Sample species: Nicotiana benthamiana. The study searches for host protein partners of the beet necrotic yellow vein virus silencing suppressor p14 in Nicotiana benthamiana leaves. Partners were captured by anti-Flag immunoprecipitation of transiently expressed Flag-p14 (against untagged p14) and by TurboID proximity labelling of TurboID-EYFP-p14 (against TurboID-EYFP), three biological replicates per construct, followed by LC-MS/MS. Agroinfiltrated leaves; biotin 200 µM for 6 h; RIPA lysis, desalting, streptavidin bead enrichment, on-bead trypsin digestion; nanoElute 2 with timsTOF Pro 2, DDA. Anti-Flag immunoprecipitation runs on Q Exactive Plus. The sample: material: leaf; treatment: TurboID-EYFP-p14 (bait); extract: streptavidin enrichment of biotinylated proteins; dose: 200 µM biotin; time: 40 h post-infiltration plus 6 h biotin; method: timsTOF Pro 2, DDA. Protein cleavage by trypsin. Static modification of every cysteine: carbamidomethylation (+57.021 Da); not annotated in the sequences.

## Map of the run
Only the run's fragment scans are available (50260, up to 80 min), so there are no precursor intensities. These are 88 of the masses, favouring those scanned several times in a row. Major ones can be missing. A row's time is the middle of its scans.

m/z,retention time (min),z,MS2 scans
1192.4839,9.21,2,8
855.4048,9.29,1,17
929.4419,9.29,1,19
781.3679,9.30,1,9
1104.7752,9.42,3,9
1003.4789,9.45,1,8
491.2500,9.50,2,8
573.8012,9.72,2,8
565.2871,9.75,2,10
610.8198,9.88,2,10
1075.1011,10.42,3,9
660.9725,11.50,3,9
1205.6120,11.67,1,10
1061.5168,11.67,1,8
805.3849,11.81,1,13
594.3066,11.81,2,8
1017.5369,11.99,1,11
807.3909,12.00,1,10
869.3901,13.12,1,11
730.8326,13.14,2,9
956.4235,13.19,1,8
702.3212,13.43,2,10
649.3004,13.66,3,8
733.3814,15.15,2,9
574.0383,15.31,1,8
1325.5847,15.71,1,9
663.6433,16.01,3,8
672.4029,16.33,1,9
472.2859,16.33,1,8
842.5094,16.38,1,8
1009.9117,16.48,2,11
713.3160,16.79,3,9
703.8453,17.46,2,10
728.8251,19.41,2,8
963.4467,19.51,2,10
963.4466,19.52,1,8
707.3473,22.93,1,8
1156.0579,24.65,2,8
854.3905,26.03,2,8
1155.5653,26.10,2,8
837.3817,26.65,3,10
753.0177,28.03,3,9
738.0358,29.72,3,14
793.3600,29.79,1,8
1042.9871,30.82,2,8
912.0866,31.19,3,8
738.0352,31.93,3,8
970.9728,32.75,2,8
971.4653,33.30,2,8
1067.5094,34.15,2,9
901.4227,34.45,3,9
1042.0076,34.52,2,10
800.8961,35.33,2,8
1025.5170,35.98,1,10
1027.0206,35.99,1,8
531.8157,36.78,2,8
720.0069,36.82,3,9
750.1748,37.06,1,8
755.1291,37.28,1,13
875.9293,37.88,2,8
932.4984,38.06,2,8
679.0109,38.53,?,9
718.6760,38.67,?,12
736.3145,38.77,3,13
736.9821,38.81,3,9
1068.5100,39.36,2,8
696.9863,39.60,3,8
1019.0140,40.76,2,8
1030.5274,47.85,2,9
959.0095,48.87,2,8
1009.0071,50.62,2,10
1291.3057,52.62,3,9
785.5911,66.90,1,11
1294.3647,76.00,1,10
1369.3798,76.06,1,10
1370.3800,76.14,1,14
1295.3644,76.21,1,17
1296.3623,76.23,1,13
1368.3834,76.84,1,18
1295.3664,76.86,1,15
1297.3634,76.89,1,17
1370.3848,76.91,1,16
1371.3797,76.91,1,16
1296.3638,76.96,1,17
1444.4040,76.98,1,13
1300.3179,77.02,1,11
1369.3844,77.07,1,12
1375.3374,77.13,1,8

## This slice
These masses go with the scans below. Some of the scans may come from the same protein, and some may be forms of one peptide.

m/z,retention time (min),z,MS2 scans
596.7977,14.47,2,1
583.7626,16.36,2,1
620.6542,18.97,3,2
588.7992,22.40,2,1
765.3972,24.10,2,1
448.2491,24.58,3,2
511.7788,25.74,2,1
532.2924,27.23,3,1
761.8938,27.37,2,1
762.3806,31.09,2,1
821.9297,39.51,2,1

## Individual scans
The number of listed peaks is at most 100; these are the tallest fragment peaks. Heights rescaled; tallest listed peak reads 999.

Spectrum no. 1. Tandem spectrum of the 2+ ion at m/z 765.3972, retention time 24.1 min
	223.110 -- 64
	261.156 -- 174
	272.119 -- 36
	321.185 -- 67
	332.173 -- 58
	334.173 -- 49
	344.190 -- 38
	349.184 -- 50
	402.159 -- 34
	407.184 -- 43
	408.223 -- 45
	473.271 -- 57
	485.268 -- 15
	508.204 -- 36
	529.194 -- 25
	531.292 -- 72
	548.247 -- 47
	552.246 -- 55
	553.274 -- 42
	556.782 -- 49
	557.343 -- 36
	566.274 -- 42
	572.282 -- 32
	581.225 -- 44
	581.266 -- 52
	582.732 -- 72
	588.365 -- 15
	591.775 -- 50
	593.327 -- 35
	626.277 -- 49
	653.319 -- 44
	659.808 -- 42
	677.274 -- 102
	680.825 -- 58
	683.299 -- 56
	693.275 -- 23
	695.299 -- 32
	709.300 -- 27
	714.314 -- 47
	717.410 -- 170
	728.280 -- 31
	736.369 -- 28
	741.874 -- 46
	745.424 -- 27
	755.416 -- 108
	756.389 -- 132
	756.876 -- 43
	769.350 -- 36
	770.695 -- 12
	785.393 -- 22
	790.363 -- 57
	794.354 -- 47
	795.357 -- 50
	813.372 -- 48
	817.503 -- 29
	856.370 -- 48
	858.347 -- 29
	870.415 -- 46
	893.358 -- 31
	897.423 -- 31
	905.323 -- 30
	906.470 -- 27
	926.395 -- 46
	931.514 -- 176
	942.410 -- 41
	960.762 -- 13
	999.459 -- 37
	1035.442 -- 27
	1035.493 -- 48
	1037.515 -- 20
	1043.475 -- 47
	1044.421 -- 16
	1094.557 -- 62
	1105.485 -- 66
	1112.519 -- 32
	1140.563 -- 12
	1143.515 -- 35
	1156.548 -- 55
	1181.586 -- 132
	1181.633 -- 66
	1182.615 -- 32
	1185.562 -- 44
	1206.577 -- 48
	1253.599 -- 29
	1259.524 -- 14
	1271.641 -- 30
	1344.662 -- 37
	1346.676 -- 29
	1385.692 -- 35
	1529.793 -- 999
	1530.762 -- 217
Interpretation: GKYSYDVETLINK - 0.99
From: Pentatricopeptide repeat-containing protein At1g74850, chloroplastic (LOC107803026, A0A1S4AZJ7, Nicotiana tabacum)
What each peak is:
261.16 y2
588.37 y5
717.41 y6
931.51 y8
1094.56 y9
1181.59 y10
1344.66 y11
349.18 b3
714.31 b6
813.37 b7
407.18 b7++
942.41 b8
1043.48 b9
1156.55 b10
581.27 b5-H2O
795.36 b7-H2O
321.19 a3
756.39 parent-H2O++
756.88 parent-NH3++
529.19 internal YSYD

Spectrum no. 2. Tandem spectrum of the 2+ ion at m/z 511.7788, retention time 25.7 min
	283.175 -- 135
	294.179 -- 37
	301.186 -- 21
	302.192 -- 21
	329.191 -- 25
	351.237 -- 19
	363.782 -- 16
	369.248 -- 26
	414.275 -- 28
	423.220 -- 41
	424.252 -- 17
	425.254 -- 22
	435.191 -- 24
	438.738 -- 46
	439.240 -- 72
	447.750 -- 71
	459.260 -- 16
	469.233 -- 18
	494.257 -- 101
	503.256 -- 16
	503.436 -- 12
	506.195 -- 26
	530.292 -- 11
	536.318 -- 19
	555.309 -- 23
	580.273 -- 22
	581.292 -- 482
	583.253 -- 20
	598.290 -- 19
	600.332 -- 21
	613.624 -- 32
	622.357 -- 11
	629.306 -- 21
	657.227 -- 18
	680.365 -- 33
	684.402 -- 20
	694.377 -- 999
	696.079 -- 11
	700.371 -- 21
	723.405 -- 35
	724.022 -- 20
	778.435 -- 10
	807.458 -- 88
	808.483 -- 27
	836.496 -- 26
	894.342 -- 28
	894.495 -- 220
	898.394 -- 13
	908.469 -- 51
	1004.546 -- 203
Interpretation: GASILSAEFK - 0.99
From: Molybdenum cofactor sulfurase (LOC107765872, A0A1S3XK63, Nicotiana tabacum)
What each peak is:
294.18 y2
423.22 y3
494.26 y4
581.29 y5
694.38 y6
807.46 y7
894.50 y8
447.75 y8++
600.33 b7
438.74 y8-H2O++
439.24 y8-NH3++
424.25 b5-H2O

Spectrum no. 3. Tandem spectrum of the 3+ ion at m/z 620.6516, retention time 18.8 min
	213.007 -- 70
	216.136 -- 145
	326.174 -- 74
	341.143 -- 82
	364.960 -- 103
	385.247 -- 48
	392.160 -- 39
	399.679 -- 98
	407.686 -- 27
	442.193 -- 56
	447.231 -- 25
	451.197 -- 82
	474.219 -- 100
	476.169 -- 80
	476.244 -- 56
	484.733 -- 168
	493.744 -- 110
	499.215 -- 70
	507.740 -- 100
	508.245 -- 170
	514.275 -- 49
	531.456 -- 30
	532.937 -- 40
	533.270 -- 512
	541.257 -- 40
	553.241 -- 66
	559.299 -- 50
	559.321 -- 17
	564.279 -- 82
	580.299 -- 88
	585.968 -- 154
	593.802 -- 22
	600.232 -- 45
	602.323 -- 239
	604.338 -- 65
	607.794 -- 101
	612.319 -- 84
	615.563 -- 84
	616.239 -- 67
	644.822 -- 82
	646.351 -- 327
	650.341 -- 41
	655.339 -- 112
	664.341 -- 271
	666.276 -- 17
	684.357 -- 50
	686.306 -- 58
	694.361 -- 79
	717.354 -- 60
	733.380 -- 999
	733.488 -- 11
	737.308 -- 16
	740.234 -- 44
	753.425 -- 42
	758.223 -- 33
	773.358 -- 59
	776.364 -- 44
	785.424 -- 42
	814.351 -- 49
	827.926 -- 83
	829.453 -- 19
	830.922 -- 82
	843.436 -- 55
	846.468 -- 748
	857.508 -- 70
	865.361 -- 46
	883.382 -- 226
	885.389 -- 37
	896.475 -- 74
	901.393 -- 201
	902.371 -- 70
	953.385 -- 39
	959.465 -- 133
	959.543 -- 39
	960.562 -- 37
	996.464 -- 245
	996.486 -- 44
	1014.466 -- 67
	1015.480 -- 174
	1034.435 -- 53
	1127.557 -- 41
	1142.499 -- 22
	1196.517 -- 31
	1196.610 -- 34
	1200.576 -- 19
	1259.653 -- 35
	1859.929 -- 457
Interpretation: SKEEPDQSIISLGNNTK - 0.99
From: Molybdenum cofactor sulfurase (LOC107765872, A0A1S3XK63, Nicotiana tabacum)
What each peak is:
476.24 y4
533.27 y5
646.35 y6
733.38 y7
846.47 y8
959.54 y9
216.14 b2
474.22 b4
686.31 b6
814.35 b7
407.69 b7++
901.39 b8
451.20 b8++
1014.47 b9
507.74 b9++
1127.56 b10
564.28 b10++
607.79 b11++
664.34 b12++
829.45 y8-NH3
883.38 b8-H2O
442.19 b8-H2O++
996.46 b9-H2O
655.34 b12-H2O++
1859.93 parent
341.14 internal PDQ
541.26 internal PDQSI

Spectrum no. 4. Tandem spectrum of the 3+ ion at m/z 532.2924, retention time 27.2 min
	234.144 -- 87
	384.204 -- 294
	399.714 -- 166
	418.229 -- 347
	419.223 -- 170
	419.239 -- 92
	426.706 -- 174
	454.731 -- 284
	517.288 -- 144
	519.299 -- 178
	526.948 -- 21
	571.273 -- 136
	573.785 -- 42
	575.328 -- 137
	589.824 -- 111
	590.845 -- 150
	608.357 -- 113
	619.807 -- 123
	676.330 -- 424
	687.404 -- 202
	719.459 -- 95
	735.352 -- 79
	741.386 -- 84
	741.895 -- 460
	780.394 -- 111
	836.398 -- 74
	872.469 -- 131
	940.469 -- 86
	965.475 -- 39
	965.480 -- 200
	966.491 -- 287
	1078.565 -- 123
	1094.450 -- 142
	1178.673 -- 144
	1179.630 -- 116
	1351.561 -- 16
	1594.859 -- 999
Interpretation: ILLHMN[Deamidated]GQGLVPSSK - 0.95
From: Pentatricopeptide repeat-containing protein At1g74850, chloroplastic (LOC107803026, A0A1S4AZJ7, Nicotiana tabacum)
What each peak is:
234.14 y2
418.23 y4
517.29 y5
687.40 y7
872.47 y9
741.39 y14++
608.36 b5
780.39 b7
454.73 b8++
965.48 b9
1078.57 b10
399.71 y8-NH3++
619.81 y12-NH3++
676.33 y13-NH3++
1594.86 parent

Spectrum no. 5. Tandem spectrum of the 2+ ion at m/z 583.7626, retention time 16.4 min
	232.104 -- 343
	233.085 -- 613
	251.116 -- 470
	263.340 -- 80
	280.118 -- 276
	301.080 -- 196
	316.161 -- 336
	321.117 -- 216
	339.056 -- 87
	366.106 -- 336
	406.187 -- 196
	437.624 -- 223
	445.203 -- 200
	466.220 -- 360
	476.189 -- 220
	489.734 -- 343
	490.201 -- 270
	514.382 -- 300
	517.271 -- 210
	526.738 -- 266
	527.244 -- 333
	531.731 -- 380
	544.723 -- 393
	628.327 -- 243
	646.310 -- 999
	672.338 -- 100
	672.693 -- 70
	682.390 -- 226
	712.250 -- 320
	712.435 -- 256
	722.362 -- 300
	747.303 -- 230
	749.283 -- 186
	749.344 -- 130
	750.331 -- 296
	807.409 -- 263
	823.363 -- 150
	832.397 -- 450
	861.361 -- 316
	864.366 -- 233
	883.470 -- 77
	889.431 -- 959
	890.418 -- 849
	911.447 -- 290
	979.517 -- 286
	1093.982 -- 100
Interpretation: NYGWEVNER - 0.75
From: Glutathione reductase (LOC104234154, A0A1U7X1E6, Nicotiana sylvestris), if the peptide is right
What each peak is:
517.27 y4
646.31 y5
832.40 y6
889.43 y7
445.20 y7++
526.74 y8++
527.24 y8++ 13C

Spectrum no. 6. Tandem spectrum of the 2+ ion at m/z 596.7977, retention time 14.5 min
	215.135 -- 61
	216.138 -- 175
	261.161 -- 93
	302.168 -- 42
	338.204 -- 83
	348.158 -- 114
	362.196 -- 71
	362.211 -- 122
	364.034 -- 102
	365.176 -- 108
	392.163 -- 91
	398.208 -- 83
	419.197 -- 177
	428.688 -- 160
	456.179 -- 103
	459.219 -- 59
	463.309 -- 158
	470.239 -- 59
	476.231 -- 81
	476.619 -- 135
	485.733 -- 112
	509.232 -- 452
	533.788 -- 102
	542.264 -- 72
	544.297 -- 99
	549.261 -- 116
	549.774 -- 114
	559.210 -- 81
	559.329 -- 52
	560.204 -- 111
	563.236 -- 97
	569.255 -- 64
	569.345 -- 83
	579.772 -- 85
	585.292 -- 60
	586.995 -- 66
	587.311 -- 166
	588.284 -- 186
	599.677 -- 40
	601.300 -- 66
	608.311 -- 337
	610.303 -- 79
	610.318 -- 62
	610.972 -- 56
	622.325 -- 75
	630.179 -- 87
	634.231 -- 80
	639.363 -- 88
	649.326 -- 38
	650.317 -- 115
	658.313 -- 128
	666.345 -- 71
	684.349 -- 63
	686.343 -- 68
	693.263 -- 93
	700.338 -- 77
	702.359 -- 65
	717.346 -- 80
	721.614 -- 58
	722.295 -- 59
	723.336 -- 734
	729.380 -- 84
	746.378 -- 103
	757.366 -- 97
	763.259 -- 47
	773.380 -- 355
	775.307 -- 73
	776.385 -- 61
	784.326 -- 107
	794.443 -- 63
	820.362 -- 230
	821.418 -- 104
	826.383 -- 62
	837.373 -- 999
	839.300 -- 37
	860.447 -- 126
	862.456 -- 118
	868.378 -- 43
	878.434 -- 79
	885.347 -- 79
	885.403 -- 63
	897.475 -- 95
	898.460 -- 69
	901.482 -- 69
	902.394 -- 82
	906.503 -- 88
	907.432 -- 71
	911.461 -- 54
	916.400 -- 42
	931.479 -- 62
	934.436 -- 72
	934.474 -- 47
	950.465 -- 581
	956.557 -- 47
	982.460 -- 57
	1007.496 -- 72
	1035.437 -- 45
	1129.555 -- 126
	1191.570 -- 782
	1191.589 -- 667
Interpretation: ELLNDVM[Oxidation]TNK - 0.99
From: Pentatricopeptide repeat-containing protein At1g74850, chloroplastic (LOC107803026, A0A1S4AZJ7, Nicotiana tabacum)
What each peak is:
509.23 y4
608.31 y5
723.34 y6
837.37 y7
419.20 y7++
950.47 y8
585.29 b5
684.35 b6
773.38 y7-CH4SO
820.36 y7-NH3
338.20 b3-H2O
666.35 b6-H2O
215.14 a2
588.28 parent-NH3++
348.16 internal VM[Oxidation]T

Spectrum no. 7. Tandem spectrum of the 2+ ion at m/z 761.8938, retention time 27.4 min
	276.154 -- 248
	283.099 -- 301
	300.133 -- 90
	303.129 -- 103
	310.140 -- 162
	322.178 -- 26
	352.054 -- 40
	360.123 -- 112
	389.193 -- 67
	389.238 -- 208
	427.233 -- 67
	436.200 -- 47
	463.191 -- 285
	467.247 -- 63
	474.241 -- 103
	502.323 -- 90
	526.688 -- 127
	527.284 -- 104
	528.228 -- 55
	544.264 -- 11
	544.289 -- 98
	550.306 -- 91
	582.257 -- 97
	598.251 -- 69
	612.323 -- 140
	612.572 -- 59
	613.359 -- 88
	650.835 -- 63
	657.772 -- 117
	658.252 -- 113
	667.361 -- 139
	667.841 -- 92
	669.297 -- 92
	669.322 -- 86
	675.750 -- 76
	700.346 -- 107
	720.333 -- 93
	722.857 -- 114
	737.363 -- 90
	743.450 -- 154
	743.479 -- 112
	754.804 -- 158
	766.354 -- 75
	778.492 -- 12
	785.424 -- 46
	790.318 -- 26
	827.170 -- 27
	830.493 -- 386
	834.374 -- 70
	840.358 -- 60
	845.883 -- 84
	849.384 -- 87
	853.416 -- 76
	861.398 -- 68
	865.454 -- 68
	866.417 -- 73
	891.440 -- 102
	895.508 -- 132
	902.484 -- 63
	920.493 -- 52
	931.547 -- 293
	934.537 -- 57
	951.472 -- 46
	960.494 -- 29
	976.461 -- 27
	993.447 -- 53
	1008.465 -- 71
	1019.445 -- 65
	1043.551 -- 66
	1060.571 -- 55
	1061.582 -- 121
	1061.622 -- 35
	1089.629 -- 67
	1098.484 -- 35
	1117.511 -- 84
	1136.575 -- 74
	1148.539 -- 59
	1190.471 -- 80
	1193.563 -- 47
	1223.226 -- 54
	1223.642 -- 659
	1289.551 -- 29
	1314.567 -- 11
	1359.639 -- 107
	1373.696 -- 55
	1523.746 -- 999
Interpretation: NGQYETSLQLLEK - 0.99
From: Pentatricopeptide repeat-containing protein At1g74850, chloroplastic (LOC107803026, A0A1S4AZJ7, Nicotiana tabacum)
What each peak is:
276.15 y2
389.24 y3
502.32 y4
743.48 y6
830.49 y7
931.55 y8
1060.57 y9
1223.64 y10
612.32 y10++
300.13 b3
463.19 b4
613.36 y5-NH3
1043.55 y9-NH3
667.36 y11-H2O++
667.84 y11-NH3++
283.10 b3-NH3
1117.51 b10-NH3
1359.64 b12-NH3

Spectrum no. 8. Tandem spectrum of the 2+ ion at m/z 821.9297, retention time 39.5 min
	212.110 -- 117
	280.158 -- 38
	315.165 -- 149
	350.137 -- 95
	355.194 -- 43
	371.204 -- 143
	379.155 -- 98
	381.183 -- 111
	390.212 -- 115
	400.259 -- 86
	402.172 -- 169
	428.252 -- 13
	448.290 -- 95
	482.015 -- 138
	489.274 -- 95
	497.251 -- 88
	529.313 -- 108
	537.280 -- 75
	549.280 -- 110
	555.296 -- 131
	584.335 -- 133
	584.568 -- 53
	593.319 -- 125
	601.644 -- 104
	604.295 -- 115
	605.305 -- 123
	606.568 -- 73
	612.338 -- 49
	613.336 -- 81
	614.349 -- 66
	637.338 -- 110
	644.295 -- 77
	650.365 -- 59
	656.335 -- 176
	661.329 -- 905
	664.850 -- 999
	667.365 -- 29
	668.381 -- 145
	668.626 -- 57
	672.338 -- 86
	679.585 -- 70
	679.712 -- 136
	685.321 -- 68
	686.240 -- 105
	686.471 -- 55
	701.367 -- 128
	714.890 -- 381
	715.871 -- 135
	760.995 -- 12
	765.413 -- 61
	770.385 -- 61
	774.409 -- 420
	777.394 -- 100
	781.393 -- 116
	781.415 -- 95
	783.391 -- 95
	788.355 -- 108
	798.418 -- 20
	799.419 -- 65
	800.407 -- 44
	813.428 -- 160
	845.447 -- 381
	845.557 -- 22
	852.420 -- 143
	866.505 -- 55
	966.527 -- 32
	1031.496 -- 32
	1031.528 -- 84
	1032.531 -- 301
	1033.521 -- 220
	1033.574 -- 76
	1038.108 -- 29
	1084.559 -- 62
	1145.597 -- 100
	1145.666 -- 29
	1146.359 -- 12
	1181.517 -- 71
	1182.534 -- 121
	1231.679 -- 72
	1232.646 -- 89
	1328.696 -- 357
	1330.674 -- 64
Interpretation: TNVPSIWAIGDVTNR - 0.99
From: Glutathione reductase (LOC104234154, A0A1U7X1E6, Nicotiana sylvestris)
What each peak is:
390.21 y3
489.27 y4
604.30 y5
661.33 y6
774.41 y7
845.45 y8
1031.53 y9
1328.70 y12
664.85 y12++
315.17 b3
612.34 b6
798.42 b7
644.30 y6-NH3
656.34 y12-NH3++
781.39 b7-NH3
852.42 b8-NH3
813.43 parent-NH3++
555.30 internal PSIWA
668.38 internal PSIWAI

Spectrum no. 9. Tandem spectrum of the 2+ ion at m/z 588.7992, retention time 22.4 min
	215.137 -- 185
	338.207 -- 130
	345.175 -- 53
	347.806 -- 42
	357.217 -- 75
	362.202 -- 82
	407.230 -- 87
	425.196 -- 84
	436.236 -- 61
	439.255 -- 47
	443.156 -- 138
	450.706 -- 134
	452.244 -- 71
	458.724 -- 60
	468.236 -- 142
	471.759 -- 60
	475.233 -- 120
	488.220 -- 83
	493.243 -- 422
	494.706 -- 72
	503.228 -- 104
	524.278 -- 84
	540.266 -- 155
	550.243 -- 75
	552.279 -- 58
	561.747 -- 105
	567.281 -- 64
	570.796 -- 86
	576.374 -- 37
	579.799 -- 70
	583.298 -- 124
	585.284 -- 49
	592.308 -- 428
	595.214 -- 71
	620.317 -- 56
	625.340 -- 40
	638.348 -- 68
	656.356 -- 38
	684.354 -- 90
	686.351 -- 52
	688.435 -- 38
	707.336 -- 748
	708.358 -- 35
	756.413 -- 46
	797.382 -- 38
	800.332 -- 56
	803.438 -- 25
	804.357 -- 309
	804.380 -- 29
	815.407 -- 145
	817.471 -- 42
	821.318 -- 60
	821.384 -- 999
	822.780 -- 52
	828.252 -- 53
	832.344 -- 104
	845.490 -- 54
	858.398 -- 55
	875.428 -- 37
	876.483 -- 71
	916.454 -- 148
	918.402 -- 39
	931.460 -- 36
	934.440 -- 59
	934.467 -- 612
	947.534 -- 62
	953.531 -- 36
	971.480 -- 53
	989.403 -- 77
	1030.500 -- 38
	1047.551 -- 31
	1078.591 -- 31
Relative to scan 6, this peptide measures about 16.00 Da lighter. Recurring here: scan 6's b5 and b6. Shifted by that mass: that scan's y4 to 493.24, y5 to 592.31, y6 to 707.34, y7 to 821.38, y8 to 934.47.
Interpretation: ELLNDVMTNK - 0.99
From: Pentatricopeptide repeat-containing protein At1g74850, chloroplastic (LOC107803026, A0A1S4AZJ7, Nicotiana tabacum)
What each peak is:
362.20 y3
493.24 y4
592.31 y5
707.34 y6
821.38 y7
934.47 y8
1047.55 y9
524.28 y9++
585.28 b5
684.35 b6
815.41 b7
916.45 b8
1030.50 b9
345.18 y3-NH3
475.23 y4-H2O
804.36 y7-NH3
458.72 y8-H2O++
338.21 b3-H2O
452.24 b4-H2O
567.28 b5-H2O
797.38 b7-H2O
215.14 a2
656.36 a6
579.80 parent-H2O++

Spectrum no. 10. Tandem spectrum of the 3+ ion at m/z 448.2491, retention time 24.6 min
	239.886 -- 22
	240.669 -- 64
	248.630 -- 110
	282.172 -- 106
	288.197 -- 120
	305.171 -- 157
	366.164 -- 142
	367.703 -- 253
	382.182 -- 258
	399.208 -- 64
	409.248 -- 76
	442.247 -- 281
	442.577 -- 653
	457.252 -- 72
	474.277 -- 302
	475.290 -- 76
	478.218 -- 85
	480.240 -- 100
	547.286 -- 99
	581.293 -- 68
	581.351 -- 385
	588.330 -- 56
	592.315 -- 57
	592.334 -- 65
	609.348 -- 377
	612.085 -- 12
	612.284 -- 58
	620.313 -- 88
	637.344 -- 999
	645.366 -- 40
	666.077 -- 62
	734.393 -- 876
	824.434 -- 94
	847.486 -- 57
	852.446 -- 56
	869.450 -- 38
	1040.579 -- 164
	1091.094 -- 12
Interpretation: QNRPIPYWIR - 0.99
From: 60S ribosomal protein L39-3 (LOC104244315, A0A1U7Y1K3, Nicotiana sylvestris)
What each peak is:
288.20 y2
474.28 y3
637.34 y4
734.39 y5
367.70 y5++
847.49 y6
399.21 b3
248.63 b4++
609.35 b5
305.17 b5++
869.45 b7
457.25 y3-NH3
620.31 y4-NH3
382.18 b3-NH3
592.32 b5-NH3
852.45 b7-NH3
581.35 a5
442.25 parent-H2O+++
442.58 parent-NH3+++

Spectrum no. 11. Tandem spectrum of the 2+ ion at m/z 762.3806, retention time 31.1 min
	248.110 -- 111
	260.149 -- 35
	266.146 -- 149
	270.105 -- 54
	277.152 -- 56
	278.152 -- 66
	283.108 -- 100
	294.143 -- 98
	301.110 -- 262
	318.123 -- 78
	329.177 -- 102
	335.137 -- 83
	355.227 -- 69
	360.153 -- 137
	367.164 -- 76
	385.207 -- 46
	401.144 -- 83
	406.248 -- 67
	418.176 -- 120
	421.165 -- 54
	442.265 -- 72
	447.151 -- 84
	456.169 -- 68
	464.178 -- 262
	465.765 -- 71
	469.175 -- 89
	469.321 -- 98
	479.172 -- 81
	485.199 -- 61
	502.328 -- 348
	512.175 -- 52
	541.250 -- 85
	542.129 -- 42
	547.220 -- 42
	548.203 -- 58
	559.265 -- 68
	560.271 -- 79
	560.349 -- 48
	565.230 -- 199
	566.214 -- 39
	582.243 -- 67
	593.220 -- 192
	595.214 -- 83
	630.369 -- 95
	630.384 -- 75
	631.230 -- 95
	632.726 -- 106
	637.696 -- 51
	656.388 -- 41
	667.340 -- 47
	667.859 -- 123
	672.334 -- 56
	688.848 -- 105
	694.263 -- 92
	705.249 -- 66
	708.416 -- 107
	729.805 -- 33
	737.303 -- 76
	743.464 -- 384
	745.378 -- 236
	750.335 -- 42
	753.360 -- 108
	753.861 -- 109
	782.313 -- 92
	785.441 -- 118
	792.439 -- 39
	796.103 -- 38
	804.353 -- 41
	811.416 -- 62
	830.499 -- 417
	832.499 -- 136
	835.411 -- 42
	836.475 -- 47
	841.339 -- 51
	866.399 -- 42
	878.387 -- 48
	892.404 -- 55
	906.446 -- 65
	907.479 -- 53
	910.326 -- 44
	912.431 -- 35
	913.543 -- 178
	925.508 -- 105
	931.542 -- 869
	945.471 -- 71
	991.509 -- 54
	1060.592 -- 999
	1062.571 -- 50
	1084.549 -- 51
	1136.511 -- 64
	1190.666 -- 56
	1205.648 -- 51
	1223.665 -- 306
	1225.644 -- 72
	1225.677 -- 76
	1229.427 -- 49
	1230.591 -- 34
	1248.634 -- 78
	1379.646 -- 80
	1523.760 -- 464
Relative to scan 7, this peptide measures about 0.97 Da heavier. The peaks in common include that scan's y4, y6, y7, y8, y9 and y10. Shifted by that mass: that scan's b3 to 301.11.
Interpretation: N[Deamidated]GQYETSLQLLEK - 0.95
From: Pentatricopeptide repeat-containing protein At1g74850, chloroplastic (LOC107803026, A0A1S4AZJ7, Nicotiana tabacum)
What each peak is:
502.33 y4
630.38 y5
743.46 y6
830.50 y7
931.54 y8
1060.59 y9
1223.67 y10
301.11 b3
464.18 b4
593.22 b5
694.26 b6
1248.63 b11
913.54 y8-H2O
1205.65 y10-H2O
283.11 b3-H2O
447.15 b4-NH3
1230.59 b11-H2O
565.23 a5
753.86 parent-NH3++
1523.76 parent
442.27 internal SLQL

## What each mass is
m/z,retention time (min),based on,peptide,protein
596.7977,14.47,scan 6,ELLNDVM[Oxidation]TNK,"Pentatricopeptide repeat-containing protein At1g74850, chloroplastic (A0A1S4AZJ7)"
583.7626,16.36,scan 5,NYGWEVNER (uncertain),"Glutathione reductase (A0A1U7X1E6), if the peptide is right"
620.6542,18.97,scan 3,SKEEPDQSIISLGNNTK,Molybdenum cofactor sulfurase (A0A1S3XK63)
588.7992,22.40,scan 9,ELLNDVMTNK,"Pentatricopeptide repeat-containing protein At1g74850, chloroplastic (A0A1S4AZJ7)"
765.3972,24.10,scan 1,GKYSYDVETLINK,"Pentatricopeptide repeat-containing protein At1g74850, chloroplastic (A0A1S4AZJ7)"
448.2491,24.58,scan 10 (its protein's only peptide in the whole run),QNRPIPYWIR,60S ribosomal protein L39-3 (A0A1U7Y1K3) (rests on one peptide)
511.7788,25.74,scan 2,GASILSAEFK,Molybdenum cofactor sulfurase (A0A1S3XK63)
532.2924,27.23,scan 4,ILLHMN[Deamidated]GQGLVPSSK,"Pentatricopeptide repeat-containing protein At1g74850, chloroplastic (A0A1S4AZJ7)"
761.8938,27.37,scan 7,NGQYETSLQLLEK,"Pentatricopeptide repeat-containing protein At1g74850, chloroplastic (A0A1S4AZJ7)"
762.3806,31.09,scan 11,N[Deamidated]GQYETSLQLLEK,"Pentatricopeptide repeat-containing protein At1g74850, chloroplastic (A0A1S4AZJ7)"
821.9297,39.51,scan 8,TNVPSIWAIGDVTNR,Glutathione reductase (A0A1U7X1E6)

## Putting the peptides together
- Scans 1, 4, 6, 7, 9 and 11: 4 peptides of Pentatricopeptide repeat-containing protein At1g74850, chloroplastic (LOC107803026, A0A1S4AZJ7, Nicotiana tabacum). These scans cover residues 65-77, 184-196, 439-453 and 613-622 of its 859 residues.
- Scans 2 and 3: 2 peptides of Molybdenum cofactor sulfurase (LOC107765872, A0A1S3XK63, Nicotiana tabacum). These scans cover residues 242-251 and 433-449 of its 640 residues.